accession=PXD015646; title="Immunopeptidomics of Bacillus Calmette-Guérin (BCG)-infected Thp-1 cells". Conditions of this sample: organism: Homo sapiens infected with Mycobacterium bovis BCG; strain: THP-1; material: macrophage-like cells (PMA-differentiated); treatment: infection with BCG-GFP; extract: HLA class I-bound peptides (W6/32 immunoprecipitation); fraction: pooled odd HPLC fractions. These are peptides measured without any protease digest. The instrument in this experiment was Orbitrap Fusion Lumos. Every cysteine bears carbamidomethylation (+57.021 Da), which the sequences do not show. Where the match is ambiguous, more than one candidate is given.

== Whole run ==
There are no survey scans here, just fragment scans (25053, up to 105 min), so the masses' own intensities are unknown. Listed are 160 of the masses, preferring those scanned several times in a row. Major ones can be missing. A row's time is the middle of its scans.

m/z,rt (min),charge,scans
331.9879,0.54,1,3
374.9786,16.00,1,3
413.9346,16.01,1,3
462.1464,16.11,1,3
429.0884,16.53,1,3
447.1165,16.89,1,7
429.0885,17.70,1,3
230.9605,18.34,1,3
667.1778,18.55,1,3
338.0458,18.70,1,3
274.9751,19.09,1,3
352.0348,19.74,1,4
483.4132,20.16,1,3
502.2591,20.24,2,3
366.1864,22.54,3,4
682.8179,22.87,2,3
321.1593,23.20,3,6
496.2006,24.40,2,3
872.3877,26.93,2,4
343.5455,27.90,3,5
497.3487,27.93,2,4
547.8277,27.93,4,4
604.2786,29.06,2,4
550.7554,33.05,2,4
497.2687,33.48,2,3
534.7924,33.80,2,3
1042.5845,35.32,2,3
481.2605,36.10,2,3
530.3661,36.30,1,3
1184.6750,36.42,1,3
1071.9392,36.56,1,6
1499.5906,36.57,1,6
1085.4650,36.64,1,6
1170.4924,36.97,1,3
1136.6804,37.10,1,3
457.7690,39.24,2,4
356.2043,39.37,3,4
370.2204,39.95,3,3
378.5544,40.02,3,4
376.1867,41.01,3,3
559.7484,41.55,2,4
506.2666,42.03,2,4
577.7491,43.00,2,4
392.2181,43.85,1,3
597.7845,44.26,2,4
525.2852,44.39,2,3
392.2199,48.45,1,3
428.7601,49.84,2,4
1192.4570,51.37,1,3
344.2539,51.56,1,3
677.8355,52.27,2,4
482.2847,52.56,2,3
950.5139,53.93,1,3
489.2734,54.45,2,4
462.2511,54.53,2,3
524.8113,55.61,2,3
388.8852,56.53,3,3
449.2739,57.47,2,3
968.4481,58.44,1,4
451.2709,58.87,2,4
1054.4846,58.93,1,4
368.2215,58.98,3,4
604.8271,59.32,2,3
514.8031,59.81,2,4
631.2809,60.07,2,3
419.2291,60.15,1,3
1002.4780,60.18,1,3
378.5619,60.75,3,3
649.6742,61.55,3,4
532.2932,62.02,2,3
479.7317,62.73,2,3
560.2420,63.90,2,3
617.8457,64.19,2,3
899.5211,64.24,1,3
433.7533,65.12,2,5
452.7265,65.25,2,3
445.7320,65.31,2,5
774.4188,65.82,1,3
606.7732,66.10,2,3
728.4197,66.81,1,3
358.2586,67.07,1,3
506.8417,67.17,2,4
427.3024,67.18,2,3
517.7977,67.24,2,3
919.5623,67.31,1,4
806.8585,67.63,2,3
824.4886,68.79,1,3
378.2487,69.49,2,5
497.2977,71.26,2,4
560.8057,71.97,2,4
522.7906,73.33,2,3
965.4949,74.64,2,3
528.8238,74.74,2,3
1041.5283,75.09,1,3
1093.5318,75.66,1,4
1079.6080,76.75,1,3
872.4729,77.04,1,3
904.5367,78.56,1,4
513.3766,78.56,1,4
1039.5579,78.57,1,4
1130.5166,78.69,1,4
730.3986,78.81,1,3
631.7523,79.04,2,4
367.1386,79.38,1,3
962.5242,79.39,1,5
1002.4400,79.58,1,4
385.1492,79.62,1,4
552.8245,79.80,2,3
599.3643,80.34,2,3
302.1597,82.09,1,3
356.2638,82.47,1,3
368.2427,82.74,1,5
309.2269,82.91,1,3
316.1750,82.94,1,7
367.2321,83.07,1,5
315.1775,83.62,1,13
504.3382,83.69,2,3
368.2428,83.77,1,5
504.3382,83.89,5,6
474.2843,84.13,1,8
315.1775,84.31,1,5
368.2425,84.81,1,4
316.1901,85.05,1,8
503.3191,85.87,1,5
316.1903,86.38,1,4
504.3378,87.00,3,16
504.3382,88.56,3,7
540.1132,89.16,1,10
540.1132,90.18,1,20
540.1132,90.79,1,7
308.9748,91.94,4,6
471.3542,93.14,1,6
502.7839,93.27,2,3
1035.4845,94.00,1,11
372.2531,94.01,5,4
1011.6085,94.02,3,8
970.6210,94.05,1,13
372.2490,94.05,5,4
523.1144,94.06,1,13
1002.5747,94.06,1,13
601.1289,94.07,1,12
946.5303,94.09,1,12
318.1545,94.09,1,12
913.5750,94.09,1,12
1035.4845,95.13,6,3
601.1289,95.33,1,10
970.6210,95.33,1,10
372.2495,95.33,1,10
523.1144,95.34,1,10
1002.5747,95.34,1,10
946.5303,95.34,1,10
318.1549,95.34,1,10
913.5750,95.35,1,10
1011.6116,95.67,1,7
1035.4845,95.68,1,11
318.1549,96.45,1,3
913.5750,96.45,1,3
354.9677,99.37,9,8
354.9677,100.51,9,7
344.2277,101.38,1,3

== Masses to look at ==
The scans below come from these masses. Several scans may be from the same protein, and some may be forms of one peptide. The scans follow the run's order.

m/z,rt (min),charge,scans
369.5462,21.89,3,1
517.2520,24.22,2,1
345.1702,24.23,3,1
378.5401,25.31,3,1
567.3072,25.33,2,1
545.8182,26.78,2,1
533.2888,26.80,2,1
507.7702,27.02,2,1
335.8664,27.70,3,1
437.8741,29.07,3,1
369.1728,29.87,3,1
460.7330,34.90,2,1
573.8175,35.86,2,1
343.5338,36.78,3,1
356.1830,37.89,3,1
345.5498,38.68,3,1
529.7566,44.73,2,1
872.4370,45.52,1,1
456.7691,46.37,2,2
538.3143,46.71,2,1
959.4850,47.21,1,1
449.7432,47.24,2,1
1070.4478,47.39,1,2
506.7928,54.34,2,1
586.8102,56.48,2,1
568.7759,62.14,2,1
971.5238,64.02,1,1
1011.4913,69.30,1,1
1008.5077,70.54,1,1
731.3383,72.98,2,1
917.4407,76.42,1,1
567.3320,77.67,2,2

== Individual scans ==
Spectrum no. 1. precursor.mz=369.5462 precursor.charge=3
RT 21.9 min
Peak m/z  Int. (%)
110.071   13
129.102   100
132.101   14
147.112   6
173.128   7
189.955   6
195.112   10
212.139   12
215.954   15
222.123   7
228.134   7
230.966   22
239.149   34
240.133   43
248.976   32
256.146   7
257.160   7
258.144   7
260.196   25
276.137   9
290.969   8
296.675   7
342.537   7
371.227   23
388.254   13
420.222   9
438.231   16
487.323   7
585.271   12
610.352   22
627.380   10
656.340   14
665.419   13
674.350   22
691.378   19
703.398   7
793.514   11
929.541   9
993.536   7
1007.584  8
Fragment ions: {"132.10": "y1 +L", "260.20": "y2 +K", "388.25": "y3 +Q", "487.32": "y4 +V", "703.40": "y6 +DT", "276.14": "b2 +KM[+15.9949]", "371.23": "y3-NH3", "212.14": "b2-CH4SO"}
Plausible peptides:
1) KM[+15.9949]KDTVQKL - confident, 99%

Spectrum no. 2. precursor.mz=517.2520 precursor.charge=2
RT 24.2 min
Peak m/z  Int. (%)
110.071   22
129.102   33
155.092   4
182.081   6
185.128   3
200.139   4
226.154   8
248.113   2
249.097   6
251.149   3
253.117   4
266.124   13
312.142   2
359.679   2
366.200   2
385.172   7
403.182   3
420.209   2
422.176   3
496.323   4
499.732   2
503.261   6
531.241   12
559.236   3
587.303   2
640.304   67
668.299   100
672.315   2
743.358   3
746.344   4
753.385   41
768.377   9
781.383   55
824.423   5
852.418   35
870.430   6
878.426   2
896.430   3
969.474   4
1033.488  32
Fragment ions: {"182.08": "y1 +Y", "253.12": "y2 +A", "366.20": "y3 +L", "503.26": "y4 +H", "768.38": "y6 +HQ", "896.43": "y7 +Q", "266.12": "b2 +HQ", "403.18": "b3 +H", "531.24": "b4 +Q", "668.30": "b5 +H", "781.38": "b6 +L", "852.42": "b7 +A", "248.11": "b2-H2O", "249.10": "b2-NH3", "385.17": "b3-H2O", "640.30": "a5", "753.39": "a6", "824.42": "a7", "1033.49": "prec", "185.13": "int(LA)", "251.15": "int(HL)", "110.07": "imm H"}
Plausible peptides:
1) HQHQHLAY - confident, 99%

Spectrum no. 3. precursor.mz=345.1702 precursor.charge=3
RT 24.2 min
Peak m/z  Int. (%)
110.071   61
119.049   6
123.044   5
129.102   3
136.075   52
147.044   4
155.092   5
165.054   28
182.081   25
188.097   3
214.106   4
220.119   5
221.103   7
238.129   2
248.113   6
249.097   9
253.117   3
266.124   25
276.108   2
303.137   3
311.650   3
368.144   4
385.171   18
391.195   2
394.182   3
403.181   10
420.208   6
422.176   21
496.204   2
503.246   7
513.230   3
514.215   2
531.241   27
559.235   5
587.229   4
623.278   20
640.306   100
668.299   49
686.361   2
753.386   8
Same neutral mass as scan 2, at another charge and at about the same time. Recurring here: scan 2's b2, b3, b4, b5, y1 and y2.
Fragment ions: {"182.08": "y1 +Y", "253.12": "y2 +A", "266.12": "b2 +HQ", "403.18": "b3 +H", "531.24": "b4 +Q", "668.30": "b5 +H", "391.20": "b6++ +L", "248.11": "b2-H2O", "249.10": "b2-NH3", "385.17": "b3-H2O", "513.23": "b4-H2O", "514.22": "b4-NH3", "238.13": "a2", "503.25": "a4", "640.31": "a5", "394.18": "int(QHQ)", "110.07": "imm H", "136.08": "imm Y"}
Plausible peptides:
1) HQHQHLAY - confident, 99%

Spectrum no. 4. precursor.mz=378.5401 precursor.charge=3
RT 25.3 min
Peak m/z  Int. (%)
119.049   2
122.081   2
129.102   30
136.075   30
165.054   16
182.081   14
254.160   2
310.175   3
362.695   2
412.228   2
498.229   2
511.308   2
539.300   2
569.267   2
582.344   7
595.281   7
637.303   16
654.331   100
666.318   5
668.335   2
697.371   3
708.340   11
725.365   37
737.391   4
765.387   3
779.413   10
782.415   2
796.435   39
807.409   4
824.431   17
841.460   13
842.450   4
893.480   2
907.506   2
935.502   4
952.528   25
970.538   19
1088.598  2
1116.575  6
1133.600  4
Fragment ions: {"182.08": "y1 +Y", "310.18": "y2 +K", "254.16": "b2 +RP", "539.30": "b4 +RE", "654.33": "b5 +D", "725.37": "b6 +A", "824.43": "b7 +V", "952.53": "b8 +K", "637.30": "b5-NH3", "708.34": "b6-NH3", "807.41": "b7-NH3", "935.50": "b8-NH3", "511.31": "a4", "697.37": "a6", "796.44": "a7", "1133.60": "prec", "498.23": "int(PRED)", "569.27": "int(PREDA)", "668.34": "int(PREDAV)", "136.08": "imm Y"}
Plausible peptides:
1) RPREDAVKY - confident, 99%

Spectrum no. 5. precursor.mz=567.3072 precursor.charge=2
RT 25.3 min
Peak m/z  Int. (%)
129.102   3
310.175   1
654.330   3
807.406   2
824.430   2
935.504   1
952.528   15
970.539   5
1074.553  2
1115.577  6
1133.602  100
Same neutral mass as scan 4, in a different charge state and at about the same time. Recurring here: that scan's b5, b7, b8 and y2.
Fragment ions: {"310.18": "y2 +KY", "654.33": "b5", "824.43": "b7 +AV", "952.53": "b8 +K", "807.41": "b7-NH3", "935.50": "b8-NH3", "1133.60": "prec"}
Plausible peptides:
1) RPREDAVKY - fairly confident, 90%

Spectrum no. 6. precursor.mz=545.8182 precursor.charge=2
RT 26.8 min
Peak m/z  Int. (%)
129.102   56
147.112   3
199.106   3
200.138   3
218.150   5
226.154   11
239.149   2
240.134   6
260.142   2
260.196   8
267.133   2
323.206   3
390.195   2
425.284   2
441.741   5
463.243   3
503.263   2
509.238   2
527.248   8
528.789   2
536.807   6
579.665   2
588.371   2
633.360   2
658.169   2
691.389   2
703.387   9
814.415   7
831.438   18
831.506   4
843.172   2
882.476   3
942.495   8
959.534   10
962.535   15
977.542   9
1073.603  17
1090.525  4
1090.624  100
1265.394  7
Fragment ions: {"260.20": "y2 +KL", "588.37": "y5 +TVQ", "962.54": "y8 +MKD", "260.14": "b2 +KM", "503.26": "b4 +KD", "703.39": "b6 +TV", "831.44": "b7 +Q", "959.53": "b8 +K", "814.42": "b7-NH3", "942.50": "b8-NH3", "536.81": "prec-H2O++", "1090.62": "prec"}
Plausible peptides:
1) KMKDTVQKL - confident, 99%

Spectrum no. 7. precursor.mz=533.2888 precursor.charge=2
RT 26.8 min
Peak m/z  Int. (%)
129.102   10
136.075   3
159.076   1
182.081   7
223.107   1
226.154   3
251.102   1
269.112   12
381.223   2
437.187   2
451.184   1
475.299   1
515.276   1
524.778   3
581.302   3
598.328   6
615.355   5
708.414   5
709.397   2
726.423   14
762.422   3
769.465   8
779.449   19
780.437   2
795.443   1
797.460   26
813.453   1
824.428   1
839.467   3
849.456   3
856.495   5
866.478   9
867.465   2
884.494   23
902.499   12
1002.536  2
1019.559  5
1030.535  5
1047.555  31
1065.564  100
Fragment ions: {"182.08": "y1 +Y", "269.11": "y2 +S", "824.43": "y7", "598.33": "b5", "726.42": "b6 +K", "797.46": "b7 +A", "884.49": "b8 +S", "251.10": "y2-H2O", "381.22": "b3-NH3", "581.30": "b5-NH3", "708.41": "b6-H2O", "709.40": "b6-NH3", "779.45": "b7-H2O", "780.44": "b7-NH3", "866.48": "b8-H2O", "867.47": "b8-NH3", "769.47": "a7", "856.50": "a8", "524.78": "prec-NH3++", "1065.56": "prec", "159.08": "int(AS)", "136.08": "imm Y"}
Plausible peptides:
1) QLRAEKASY - confident, 99%

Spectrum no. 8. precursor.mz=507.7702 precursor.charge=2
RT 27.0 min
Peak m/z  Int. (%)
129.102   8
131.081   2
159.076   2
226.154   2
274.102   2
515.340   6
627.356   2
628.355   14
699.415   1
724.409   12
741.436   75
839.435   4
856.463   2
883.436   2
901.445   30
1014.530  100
Fragment ions: {"515.34": "y4", "741.44": "y6 +PE", "856.46": "y7 +D", "159.08": "b2 +SA", "274.10": "b3 +D", "883.44": "b8", "627.36": "y5-NH3", "724.41": "y6-NH3", "839.44": "y7-NH3", "131.08": "a2", "1014.53": "prec"}
Plausible peptides:
1) SADPEARRL - confident, 99%

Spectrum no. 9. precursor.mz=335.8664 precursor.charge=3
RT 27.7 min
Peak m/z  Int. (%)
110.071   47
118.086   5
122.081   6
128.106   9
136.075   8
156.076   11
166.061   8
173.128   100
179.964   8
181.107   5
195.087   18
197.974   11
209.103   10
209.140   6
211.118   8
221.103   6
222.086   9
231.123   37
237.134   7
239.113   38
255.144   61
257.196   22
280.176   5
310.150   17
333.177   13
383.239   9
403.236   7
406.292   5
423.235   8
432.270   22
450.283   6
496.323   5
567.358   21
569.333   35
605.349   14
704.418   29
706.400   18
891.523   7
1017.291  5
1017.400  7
Fragment ions: {"118.09": "y1 +V", "255.14": "y2 +H", "383.24": "y3 +K", "496.32": "y4 +L", "567.36": "y5 +A", "704.42": "y6 +H", "403.24": "y7++ +T", "237.13": "y2-H2O", "173.13": "a2", "181.11": "int(HA-CO)", "209.10": "int(HA)", "211.12": "int(TH-CO)", "221.10": "int(TH-H2O)", "239.11": "int(TH)", "310.15": "int(THA)", "423.24": "int(ITHA)", "450.28": "int(HALK)", "110.07": "imm H"}
Plausible peptides:
1) SITHALKHV - confident, 99%

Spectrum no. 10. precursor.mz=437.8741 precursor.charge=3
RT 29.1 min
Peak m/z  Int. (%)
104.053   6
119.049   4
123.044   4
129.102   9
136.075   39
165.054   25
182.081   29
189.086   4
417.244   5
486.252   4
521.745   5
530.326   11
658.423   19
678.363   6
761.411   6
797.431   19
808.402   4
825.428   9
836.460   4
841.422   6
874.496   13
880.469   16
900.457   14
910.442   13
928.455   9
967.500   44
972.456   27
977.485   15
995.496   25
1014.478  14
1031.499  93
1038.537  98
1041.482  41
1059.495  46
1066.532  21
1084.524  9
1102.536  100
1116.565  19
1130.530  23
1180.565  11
Fragment ions: {"182.08": "y1 +Y", "1180.57": "y9", "678.36": "b5", "825.43": "b6 +F", "972.46": "b7 +M[+15.9949]", "1059.50": "b8 +S", "1130.53": "b9 +A", "1116.57": "y9-CH4SO", "808.40": "b6-NH3", "995.50": "b8-CH4SO", "1041.48": "b8-H2O", "1066.53": "b9-CH4SO", "797.43": "a6", "1031.50": "a8", "1102.54": "a9", "841.42": "int(PRHRFM[+15.9949])", "104.05": "imm M", "136.08": "imm Y"}
Plausible peptides:
1) MPRHRFM[+15.9949]SAY - fairly confident, 90%
2) M[+15.9949]PRHRFMSAY - doubtful, 5%
The site of the modification is ambiguous.

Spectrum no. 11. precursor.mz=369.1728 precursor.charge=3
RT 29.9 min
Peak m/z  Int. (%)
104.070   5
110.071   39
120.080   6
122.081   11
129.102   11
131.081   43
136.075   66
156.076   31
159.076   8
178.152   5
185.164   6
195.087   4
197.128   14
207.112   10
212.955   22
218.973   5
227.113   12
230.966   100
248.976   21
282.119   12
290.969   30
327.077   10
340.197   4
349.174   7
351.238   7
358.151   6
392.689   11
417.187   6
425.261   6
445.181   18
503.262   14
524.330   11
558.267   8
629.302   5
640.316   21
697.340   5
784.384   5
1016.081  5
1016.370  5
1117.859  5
Fragment ions: {"156.08": "y1 +H", "227.11": "y2 +A", "340.20": "y3 +I", "503.26": "y4 +Y", "640.32": "y5 +H", "697.34": "y6 +G", "349.17": "y6++", "392.69": "y7++ +S", "159.08": "b2 +SA", "131.08": "a2", "195.09": "int(GH)", "282.12": "int(SGH)", "358.15": "int(GHY)", "445.18": "int(YSGH)", "110.07": "imm H", "136.08": "imm Y"}
Plausible peptides:
1) SAYSGHYIAH - confident, 99%

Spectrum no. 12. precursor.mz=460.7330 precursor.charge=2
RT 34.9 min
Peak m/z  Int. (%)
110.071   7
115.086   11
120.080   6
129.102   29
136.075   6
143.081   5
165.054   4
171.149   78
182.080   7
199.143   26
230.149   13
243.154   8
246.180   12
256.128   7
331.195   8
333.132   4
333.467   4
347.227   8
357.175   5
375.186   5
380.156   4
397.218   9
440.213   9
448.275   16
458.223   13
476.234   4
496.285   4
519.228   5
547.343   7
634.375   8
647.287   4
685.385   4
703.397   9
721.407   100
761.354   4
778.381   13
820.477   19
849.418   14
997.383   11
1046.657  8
Fragment ions: none
Plausible peptides: no reliable match

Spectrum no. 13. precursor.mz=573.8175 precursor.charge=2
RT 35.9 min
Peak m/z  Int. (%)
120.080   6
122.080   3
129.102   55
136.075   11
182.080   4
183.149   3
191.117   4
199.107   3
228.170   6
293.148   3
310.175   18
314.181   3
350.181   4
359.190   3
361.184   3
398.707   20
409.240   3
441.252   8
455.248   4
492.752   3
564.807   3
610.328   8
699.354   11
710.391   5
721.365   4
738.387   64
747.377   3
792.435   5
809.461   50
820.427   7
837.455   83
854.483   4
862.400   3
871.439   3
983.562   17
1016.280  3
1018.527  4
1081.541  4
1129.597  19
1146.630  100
Fragment ions: {"182.08": "y1 +Y", "310.18": "y2 +K", "409.24": "y3 +V", "610.33": "b5", "738.39": "b6 +Q", "837.46": "b7 +V", "293.15": "y2-NH3", "721.37": "b6-NH3", "361.18": "b6-NH3++", "820.43": "b7-NH3", "710.39": "a6", "809.46": "a7", "564.81": "prec-H2O++", "1146.63": "prec", "136.08": "imm Y"}
Plausible peptides:
1) NPRELQVKY - confident, 98%

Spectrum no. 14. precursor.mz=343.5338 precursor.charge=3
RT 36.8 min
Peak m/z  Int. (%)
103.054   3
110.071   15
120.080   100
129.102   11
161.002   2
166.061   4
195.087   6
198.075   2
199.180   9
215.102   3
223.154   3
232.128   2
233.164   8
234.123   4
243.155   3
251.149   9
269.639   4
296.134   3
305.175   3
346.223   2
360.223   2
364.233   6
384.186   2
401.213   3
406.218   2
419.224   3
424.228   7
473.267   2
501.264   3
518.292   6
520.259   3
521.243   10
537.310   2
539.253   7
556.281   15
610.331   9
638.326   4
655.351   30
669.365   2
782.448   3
Fragment ions: {"232.13": "y2 +NV", "360.22": "y3 +K", "518.29": "y5 +GT", "655.35": "y6 +H", "669.37": "b6", "215.10": "y2-NH3", "501.26": "y5-NH3", "638.33": "y6-NH3", "233.16": "a2", "195.09": "int(HG)", "223.15": "int(LH-CO)", "251.15": "int(LH)", "296.13": "int(HGT)", "364.23": "int(LLH)", "401.21": "int(GTKN)", "424.23": "int(HGTK)", "110.07": "imm H", "120.08": "imm F"}
Plausible peptides:
1) FLLHGTKNV - confident, 99%

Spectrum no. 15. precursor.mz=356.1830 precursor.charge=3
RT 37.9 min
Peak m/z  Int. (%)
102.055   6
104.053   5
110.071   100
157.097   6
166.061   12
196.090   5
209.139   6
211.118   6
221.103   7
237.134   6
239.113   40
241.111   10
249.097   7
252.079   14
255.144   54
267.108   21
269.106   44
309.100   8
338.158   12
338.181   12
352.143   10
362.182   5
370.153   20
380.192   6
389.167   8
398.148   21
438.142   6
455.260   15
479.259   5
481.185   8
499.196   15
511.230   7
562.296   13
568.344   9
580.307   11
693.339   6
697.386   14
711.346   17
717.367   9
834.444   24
Fragment ions: {"255.14": "y2 +HV", "455.26": "y4 +VT", "568.34": "y5 +L", "697.39": "y6 +E", "834.44": "y7 +H", "370.15": "b3 +TMH", "499.20": "b4 +E", "711.35": "b6 +LV", "237.13": "y2-H2O", "338.18": "y3-H2O", "352.14": "b3-H2O", "481.19": "b4-H2O", "693.34": "b6-H2O", "211.12": "int(TH-CO)", "221.10": "int(TH-H2O)", "239.11": "int(TH)", "241.11": "int(MH-CO)", "249.10": "int(HE-H2O)", "267.11": "int(HE)", "269.11": "int(MH)", "362.18": "int(HEL-H2O)", "380.19": "int(HEL)", "398.15": "int(MHE)", "479.26": "int(HELV)", "511.23": "int(MHEL)", "102.06": "imm E", "104.05": "imm M", "110.07": "imm H"}
Plausible peptides:
1) TMHELVTHV - confident, 99%

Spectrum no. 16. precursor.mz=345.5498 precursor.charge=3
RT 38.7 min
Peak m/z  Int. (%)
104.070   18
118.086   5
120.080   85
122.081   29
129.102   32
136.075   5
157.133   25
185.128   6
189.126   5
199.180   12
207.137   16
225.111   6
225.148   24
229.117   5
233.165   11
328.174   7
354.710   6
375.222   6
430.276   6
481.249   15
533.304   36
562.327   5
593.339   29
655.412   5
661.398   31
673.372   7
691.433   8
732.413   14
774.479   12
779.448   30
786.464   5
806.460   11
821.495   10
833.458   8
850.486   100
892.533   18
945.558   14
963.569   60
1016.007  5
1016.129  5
Fragment ions: {"118.09": "y1 +V", "533.30": "y5", "661.40": "y6 +K", "774.48": "y7 +L", "233.17": "a2", "120.08": "imm F"}
Plausible peptides:
1) FILKARSTV - confident, 99%

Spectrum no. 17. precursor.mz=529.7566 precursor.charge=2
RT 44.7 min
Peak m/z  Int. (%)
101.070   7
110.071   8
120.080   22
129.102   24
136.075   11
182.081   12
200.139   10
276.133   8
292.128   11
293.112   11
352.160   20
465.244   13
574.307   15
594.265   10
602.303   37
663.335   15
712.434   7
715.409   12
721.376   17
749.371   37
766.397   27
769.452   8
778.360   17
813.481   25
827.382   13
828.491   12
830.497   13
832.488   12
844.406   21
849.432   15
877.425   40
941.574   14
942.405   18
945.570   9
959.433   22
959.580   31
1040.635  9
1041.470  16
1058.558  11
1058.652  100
Fragment ions: {"182.08": "y1 +Y", "594.27": "y4 +HFQ", "844.41": "y6 +HI", "959.43": "y7 +D", "352.16": "b3 +VDH", "465.24": "b4 +I", "602.30": "b5 +H", "749.37": "b6 +F", "877.43": "b7 +Q", "292.13": "y2-H2O", "293.11": "y2-NH3", "827.38": "y6-NH3", "942.41": "y7-NH3", "574.31": "a5", "721.38": "a6", "849.43": "a7", "101.07": "imm Q", "110.07": "imm H", "120.08": "imm F", "136.08": "imm Y"}
Plausible peptides:
1) VDHIHFQY - confident, 99%
Looks chimeric with: ILDRLTTKV [z=2] - b6 712.43, b7 813.48, y7 832.49, b8 941.57, y8 945.57

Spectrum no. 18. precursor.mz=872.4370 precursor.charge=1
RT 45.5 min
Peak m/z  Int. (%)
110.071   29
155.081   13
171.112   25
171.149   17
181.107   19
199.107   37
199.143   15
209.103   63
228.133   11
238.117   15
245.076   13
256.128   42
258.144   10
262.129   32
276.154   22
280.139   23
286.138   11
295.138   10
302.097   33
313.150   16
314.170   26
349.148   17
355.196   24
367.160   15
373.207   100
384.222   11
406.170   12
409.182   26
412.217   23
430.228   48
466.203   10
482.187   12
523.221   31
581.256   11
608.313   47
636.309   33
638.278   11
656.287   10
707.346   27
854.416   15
Fragment ions: {"276.15": "y3 +TGV", "373.21": "y4 +P", "430.23": "y5 +G", "199.14": "b2 +VV", "314.17": "b3 +D", "258.14": "y3-H2O", "355.20": "y4-H2O", "412.22": "y5-H2O", "656.29": "y7-H2O", "171.15": "a2", "854.42": "prec-H2O", "238.12": "int(GPT-H2O)", "256.13": "int(GPT)", "302.10": "int(DEG)", "313.15": "int(GPTG)"}
Plausible peptides:
1) VVDEGPTGV - confident, 99%

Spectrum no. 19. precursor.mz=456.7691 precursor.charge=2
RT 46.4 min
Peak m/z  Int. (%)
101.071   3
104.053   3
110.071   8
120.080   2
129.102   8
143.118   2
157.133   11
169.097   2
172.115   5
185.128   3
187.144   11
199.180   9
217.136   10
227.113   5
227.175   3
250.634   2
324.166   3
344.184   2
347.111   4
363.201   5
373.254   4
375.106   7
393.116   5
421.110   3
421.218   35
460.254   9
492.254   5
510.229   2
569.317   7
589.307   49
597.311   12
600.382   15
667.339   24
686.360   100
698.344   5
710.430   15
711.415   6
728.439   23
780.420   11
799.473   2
Fragment ions: {"227.11": "y2 +HA", "324.17": "y3 +P", "421.22": "y4 +P", "492.25": "y5 +A", "589.31": "y6 +P", "686.36": "y7 +P", "227.18": "b2 +LL", "199.18": "a2", "169.10": "int(PA)", "363.20": "int(PPAP)", "460.25": "int(PPAPP)", "597.31": "int(PPAPPH)", "110.07": "imm H"}
Plausible peptides:
1) LLPPAPPHA - confident, 99%

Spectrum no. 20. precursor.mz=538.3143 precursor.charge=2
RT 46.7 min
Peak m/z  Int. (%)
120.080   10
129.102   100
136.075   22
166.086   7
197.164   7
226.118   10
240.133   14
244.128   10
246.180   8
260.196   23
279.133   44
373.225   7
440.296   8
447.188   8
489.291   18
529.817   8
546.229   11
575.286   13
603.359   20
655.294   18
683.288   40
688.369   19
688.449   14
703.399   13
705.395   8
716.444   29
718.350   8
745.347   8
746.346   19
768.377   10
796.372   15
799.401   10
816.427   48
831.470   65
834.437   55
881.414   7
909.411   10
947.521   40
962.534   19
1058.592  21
Fragment ions: {"260.20": "y2 +KL", "703.40": "y6", "834.44": "y7 +M", "947.52": "y8 +L", "373.23": "b3 +KLM", "575.29": "b5 +SD", "688.37": "b6 +L", "816.43": "b7 +Q", "799.40": "b7-NH3", "447.19": "int(LMSD)"}
Plausible peptides:
1) KLMSDLQKL - confident, 99%
Looks chimeric with: RLAVYIDKV [z=2] - y2 246.18, b4 440.30, b5 603.36, b6 716.44, b7 831.47

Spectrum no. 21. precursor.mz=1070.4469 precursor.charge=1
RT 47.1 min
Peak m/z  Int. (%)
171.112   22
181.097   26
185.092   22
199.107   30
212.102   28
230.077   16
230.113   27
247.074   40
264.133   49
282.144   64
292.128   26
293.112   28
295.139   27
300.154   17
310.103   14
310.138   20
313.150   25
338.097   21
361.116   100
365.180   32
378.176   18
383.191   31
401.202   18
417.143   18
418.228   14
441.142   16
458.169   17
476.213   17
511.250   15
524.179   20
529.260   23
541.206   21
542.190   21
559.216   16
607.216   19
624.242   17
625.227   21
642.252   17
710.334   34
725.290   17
Fragment ions: {"310.14": "y2 +QY", "710.33": "y6", "247.07": "b2 +MD", "361.12": "b3 +N", "458.17": "b4 +P", "559.22": "b5 +T", "292.13": "y2-H2O", "441.14": "b4-NH3", "541.21": "b5-H2O", "542.19": "b5-NH3", "642.25": "b6-H2O", "282.14": "int(PTT-H2O)", "295.14": "int(NPT-H2O)", "300.15": "int(PTT)", "313.15": "int(NPT)", "401.20": "int(PTTT)", "529.26": "int(PTTTQ)"}
Plausible peptides:
1) MDNPTTTQY - confident, 99%

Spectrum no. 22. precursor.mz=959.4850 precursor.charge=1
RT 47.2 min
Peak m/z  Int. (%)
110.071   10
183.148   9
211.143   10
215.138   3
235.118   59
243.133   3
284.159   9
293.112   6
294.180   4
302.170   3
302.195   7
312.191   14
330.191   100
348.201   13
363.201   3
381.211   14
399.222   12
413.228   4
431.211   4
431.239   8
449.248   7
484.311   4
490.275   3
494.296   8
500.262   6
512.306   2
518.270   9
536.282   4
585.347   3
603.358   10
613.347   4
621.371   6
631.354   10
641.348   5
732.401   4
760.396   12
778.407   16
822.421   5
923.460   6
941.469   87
Fragment ions: {"822.42": "y7", "235.12": "b2 +HP", "348.20": "b3 +I", "449.25": "b4 +T", "536.28": "b5 +S", "778.41": "b7 +IE", "293.11": "y2-H2O", "431.24": "b4-H2O", "518.27": "b5-H2O", "631.35": "b6-H2O", "760.40": "b7-H2O", "941.47": "prec-H2O", "183.15": "int(PI-CO)", "211.14": "int(PI)", "215.14": "int(IT)", "243.13": "int(IE)", "284.16": "int(ITS-H2O)", "294.18": "int(PIT-H2O)", "302.17": "int(ITS)", "312.19": "int(PIT)", "399.22": "int(PITS)", "431.21": "int(TSIE)", "512.31": "int(PITSI)", "641.35": "int(PITSIE)", "110.07": "imm H"}
Plausible peptides:
1) HPITSIEY - confident, 99%

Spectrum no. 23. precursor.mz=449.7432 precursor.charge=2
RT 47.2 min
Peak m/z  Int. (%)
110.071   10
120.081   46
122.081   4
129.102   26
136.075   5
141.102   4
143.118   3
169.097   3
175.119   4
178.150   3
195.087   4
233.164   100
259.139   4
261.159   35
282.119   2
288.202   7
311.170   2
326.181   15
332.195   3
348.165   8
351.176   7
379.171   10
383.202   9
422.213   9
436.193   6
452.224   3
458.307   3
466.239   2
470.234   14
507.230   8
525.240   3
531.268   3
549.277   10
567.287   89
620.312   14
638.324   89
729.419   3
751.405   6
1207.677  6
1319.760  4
Fragment ions: {"326.18": "y3 +HGL", "383.20": "y4 +G", "470.23": "y5 +S", "567.29": "y6 +P", "638.32": "y7 +A", "751.41": "y8 +I", "261.16": "b2 +FI", "332.20": "b3 +A", "452.22": "y5-H2O", "549.28": "y6-H2O", "620.31": "y7-H2O", "233.16": "a2", "141.10": "int(AP-CO)", "169.10": "int(AP)", "195.09": "int(GH)", "282.12": "int(SGH)", "379.17": "int(PSGH)", "436.19": "int(PSGHG)", "110.07": "imm H", "120.08": "imm F"}
Plausible peptides:
1) FIAPSGHGL - confident, 99%

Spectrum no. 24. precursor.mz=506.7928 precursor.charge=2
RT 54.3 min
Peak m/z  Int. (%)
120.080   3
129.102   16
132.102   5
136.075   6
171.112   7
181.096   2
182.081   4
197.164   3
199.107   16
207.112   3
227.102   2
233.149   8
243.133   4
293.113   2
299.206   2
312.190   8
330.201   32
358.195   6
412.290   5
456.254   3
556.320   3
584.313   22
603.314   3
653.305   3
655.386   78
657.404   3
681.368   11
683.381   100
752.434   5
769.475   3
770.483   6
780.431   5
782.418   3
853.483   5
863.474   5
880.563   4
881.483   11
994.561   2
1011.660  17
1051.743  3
Fragment ions: {"132.10": "y1 +L", "233.15": "y2 +T", "330.20": "y3 +P", "456.25": "b4", "584.31": "b5 +Q", "683.38": "b6 +V", "780.43": "b7 +P", "881.48": "b8 +T", "312.19": "y3-H2O", "863.47": "b8-H2O", "556.32": "a5", "655.39": "a6", "752.43": "a7", "853.48": "a8", "171.11": "int(PT-CO)", "181.10": "int(PT-H2O)", "199.11": "int(PT)"}
Plausible peptides:
1) ALRDQVPTL - confident, 99%

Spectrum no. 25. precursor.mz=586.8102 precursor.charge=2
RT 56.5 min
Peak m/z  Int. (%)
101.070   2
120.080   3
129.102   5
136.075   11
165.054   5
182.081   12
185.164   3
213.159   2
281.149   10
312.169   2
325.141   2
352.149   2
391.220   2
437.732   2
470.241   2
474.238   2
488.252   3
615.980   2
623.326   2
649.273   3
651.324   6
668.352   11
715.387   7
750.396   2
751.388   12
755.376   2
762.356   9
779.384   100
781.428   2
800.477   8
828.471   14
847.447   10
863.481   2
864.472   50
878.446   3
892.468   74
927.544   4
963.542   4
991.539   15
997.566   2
Fragment ions: {"182.08": "y1 +Y", "281.15": "y2 +V", "651.32": "b5", "779.38": "b6 +Q", "892.47": "b7 +I", "991.54": "b8 +V", "715.39": "b6-CH4SO", "762.36": "b6-NH3", "828.47": "b7-CH4SO", "437.73": "b7-H2O++", "927.54": "b8-CH4SO", "751.39": "a6", "864.47": "a7", "963.54": "a8", "185.16": "int(IV-CO)", "213.16": "int(IV)", "101.07": "imm Q", "136.08": "imm Y"}
Plausible peptides:
1) YM[+15.9949]RALQIVY - confident, 99%

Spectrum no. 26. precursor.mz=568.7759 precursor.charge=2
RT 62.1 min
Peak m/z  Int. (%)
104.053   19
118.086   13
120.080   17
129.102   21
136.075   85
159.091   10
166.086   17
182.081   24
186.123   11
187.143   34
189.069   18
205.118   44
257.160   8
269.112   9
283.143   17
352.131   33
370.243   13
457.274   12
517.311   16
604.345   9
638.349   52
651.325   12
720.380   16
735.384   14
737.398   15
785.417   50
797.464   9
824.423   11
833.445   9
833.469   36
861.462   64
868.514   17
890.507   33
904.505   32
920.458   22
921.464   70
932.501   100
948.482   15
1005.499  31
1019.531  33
Fragment ions: {"182.08": "y1 +Y", "269.11": "y2 +S", "638.35": "y6", "785.42": "y7 +F", "948.48": "y8 +Y", "1005.50": "y9 +G", "189.07": "b2 +MG", "352.13": "b3 +Y", "257.16": "int(AGK)", "370.24": "int(AGKL)", "104.05": "imm M", "120.08": "imm F", "136.08": "imm Y"}
Plausible peptides:
1) MGYFAGKLSY - confident, 99%

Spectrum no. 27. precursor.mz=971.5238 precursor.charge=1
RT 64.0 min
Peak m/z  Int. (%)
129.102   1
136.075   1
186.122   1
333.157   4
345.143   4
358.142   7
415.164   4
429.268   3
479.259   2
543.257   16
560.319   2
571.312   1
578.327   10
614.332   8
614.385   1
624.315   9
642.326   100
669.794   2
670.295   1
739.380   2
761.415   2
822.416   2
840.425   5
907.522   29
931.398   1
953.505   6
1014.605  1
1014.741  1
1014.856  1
Fragment ions: {"429.27": "y4", "614.39": "y6 +GK", "761.42": "y7 +M[+15.9949]", "358.14": "b3 +[-17.0265]-QVM[+15.9949]", "415.16": "b4 +G", "543.26": "b5 +K", "642.33": "b6 +V", "739.38": "b7 +P", "840.43": "b8 +T", "479.26": "b5-CH4SO", "578.33": "b6-CH4SO", "624.32": "b6-H2O", "822.42": "b8-H2O", "614.33": "a6", "907.52": "prec-CH4SO", "953.51": "prec-H2O", "186.12": "int(GK)", "333.16": "int(M[+15.9949]GK)"}
Plausible peptides:
1) [-17.0265]-QVM[+15.9949]GKVPTI - confident, 99%

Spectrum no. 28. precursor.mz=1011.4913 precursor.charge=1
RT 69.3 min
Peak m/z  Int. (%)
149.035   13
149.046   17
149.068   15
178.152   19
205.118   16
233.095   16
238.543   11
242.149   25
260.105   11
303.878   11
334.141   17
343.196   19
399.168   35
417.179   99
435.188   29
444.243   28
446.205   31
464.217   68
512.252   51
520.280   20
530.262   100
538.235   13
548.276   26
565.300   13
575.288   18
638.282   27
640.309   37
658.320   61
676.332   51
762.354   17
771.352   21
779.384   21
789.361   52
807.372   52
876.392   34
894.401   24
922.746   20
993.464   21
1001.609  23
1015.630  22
Fragment ions: {"205.12": "y2 +SV", "464.22": "y4 +QM", "779.38": "y7 +TTI", "233.10": "b2 +TM", "334.14": "b3 +T", "435.19": "b4 +T", "548.28": "b5 +I", "676.33": "b6 +Q", "807.37": "b7 +M", "894.40": "b8 +S", "446.21": "y4-H2O", "417.18": "b4-H2O", "530.26": "b5-H2O", "658.32": "b6-H2O", "789.36": "b7-H2O", "876.39": "b8-H2O", "520.28": "a5", "993.46": "prec-H2O", "242.15": "int(IQ)", "260.11": "int(QM)", "343.20": "int(TIQ)", "444.24": "int(TTIQ)"}
Plausible peptides:
1) TMTTIQMSV - fairly confident, 90%

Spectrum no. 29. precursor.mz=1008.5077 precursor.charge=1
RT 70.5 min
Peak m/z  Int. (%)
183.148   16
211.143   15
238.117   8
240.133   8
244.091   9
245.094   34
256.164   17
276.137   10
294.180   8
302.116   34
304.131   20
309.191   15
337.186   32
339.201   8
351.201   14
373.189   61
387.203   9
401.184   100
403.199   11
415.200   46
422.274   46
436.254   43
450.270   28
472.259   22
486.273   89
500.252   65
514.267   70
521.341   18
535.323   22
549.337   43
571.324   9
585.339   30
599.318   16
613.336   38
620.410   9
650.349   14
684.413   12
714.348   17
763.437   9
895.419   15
Fragment ions: {"895.42": "y8", "211.14": "b2 +LP", "415.20": "b4 +M[+15.9949]G", "514.27": "b5 +V", "613.34": "b6 +V", "294.18": "b3-CH4SO", "351.20": "b4-CH4SO", "450.27": "b5-CH4SO", "549.34": "b6-CH4SO", "763.44": "b8-CH4SO", "183.15": "a2", "387.20": "a4", "486.27": "a5", "585.34": "a6"}
Plausible peptides:
1) LPM[+15.9949]GVVVDY - confident, 99%

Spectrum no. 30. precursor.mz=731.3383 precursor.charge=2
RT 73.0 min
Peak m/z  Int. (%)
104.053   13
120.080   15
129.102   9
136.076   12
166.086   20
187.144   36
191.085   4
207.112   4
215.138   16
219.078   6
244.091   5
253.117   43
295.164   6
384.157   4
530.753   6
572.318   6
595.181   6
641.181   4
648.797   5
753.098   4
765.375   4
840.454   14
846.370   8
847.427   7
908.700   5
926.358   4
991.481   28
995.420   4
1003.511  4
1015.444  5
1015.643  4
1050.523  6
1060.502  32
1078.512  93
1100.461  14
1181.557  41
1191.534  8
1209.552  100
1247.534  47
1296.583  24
Fragment ions: {"166.09": "y1 +F", "253.12": "y2 +S", "384.16": "y3 +M", "1100.46": "y10", "1247.53": "y11 +F", "215.14": "b2 +TL", "847.43": "b7", "991.48": "b9 +GS", "1078.51": "b10 +S", "1209.55": "b11 +M", "1296.58": "b12 +S", "648.80": "b12++", "1060.50": "b10-H2O", "530.75": "b10-H2O++", "1191.53": "b11-H2O", "187.14": "a2", "1050.52": "a10", "1181.56": "a11", "191.09": "int(SM-CO)", "219.08": "int(SM)", "104.05": "imm M", "120.08": "imm F"}
Plausible peptides:
1) TLFVRDDGSSMSF - confident, 99%

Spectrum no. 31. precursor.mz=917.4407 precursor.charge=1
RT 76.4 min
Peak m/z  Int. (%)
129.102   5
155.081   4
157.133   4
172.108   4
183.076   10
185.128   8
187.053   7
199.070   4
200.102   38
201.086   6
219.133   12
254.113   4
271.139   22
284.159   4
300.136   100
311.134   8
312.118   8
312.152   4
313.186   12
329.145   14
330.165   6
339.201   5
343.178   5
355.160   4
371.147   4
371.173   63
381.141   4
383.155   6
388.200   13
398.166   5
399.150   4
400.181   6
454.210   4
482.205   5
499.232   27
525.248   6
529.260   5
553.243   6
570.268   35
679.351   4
Fragment ions: {"219.13": "y2 +SL", "300.14": "b3 +PMA", "371.17": "b4 +A", "499.23": "b5 +Q", "570.27": "b6 +A", "330.17": "y3-H2O", "529.26": "y5-H2O", "482.21": "b5-NH3", "553.24": "b6-NH3", "343.18": "a4", "172.11": "int(AQ-CO)", "183.08": "int(AE-H2O)", "200.10": "int(AQ)", "201.09": "int(AE)", "271.14": "int(AAQ)", "311.13": "int(QAE-H2O)", "329.15": "int(QAE)", "400.18": "int(AQAE)"}
Plausible peptides:
1) PMAAQAESL - confident, 99%

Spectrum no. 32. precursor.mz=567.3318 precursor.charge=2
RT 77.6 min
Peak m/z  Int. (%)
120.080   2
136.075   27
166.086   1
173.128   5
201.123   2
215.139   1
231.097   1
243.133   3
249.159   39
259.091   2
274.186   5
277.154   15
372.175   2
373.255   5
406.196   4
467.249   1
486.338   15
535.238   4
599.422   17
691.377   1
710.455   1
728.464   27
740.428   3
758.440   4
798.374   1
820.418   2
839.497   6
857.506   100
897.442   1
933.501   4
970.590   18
Fragment ions: {"274.19": "y2 +RV", "373.26": "y3 +V", "486.34": "y4 +L", "599.42": "y5 +I", "728.46": "y6 +E", "857.51": "y7 +E", "970.59": "y8 +L", "277.15": "b2 +YL", "406.20": "b3 +E", "535.24": "b4 +E", "710.46": "y6-H2O", "839.50": "y7-H2O", "249.16": "a2", "215.14": "int(LE-CO)", "231.10": "int(EE-CO)", "243.13": "int(LE)", "259.09": "int(EE)", "372.18": "int(LEE)", "136.08": "imm Y"}
Plausible peptides:
1) YLEEILVRV - confident, 99%

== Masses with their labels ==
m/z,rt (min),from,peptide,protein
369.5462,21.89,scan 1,KM[+15.9949]KDTVQKL,NUF2
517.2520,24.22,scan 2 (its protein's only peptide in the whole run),HQHQHLAY,IER5L (rests on one peptide)
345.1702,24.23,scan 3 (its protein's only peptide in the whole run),HQHQHLAY,IER5L (rests on one peptide)
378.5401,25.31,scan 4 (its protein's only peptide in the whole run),RPREDAVKY,TANC1 (rests on one peptide)
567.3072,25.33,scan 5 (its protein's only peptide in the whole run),RPREDAVKY,TANC1 (rests on one peptide)
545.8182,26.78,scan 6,KMKDTVQKL,NUF2
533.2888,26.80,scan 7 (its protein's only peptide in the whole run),QLRAEKASY,NUMA1 (rests on one peptide)
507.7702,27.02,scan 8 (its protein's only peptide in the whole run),SADPEARRL,ZNF592 (rests on one peptide)
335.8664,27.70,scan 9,SITHALKHV,CAP1
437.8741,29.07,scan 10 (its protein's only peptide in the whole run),MPRHRFM[+15.9949]SAY (site uncertain),SF3A2 (rests on one peptide)
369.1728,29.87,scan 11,SAYSGHYIAH,USP48
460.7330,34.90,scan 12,unknown,-
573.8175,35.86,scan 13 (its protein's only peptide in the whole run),NPRELQVKY,MOAP1 (rests on one peptide)
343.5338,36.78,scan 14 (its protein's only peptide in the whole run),FLLHGTKNV,WSB1 (rests on one peptide)
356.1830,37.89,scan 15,TMHELVTHV,ZIC2 (or a close relative)
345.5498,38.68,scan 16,FILKARSTV,DYNLRB1
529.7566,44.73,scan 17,VDHIHFQY,ALG8
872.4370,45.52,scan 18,VVDEGPTGV,SLC16A3
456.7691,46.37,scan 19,LLPPAPPHA,RELB
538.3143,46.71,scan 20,KLMSDLQKL,PUM3
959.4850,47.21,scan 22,HPITSIEY,UNC13D
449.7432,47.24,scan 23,FIAPSGHGL,SEPTIN7
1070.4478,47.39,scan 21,MDNPTTTQY,DYNLRB1
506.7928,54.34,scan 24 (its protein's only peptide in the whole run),ALRDQVPTL,MYCL (rests on one peptide)
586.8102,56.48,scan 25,YM[+15.9949]RALQIVY,NUF2
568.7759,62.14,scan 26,MGYFAGKLSY,OCIAD1
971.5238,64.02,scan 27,[-17.0265]-QVM[+15.9949]GKVPTI,CAP1
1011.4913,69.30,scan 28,TMTTIQMSV,EIF4G1
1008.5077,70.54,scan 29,LPM[+15.9949]GVVVDY,NUP214
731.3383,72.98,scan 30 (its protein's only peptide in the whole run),TLFVRDDGSSMSF,TERF2IP (rests on one peptide)
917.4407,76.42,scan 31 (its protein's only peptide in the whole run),PMAAQAESL,rlmB (rests on one peptide)
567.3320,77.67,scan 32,YLEEILVRV,CTDP1

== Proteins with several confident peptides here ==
- Scans 1, 6 and 25: 2 peptides of Kinetochore protein Nuf2 (NUF2, Q9BZD4, Homo sapiens). These scans cover residues 49-57 and 257-265 of its 464 residues.
- Scans 9 and 27: 2 peptides of Adenylyl cyclase-associated protein 1 (CAP1, Q01518, Homo sapiens). These scans cover residues 266-274 and 400-408 of its 475 residues.
- Scans 16 and 21: 2 peptides of Dynein light chain roadblock-type 1 (DYNLRB1, Q9NP97, Homo sapiens). These scans cover residues 34-42 and 49-57 of its 96 residues.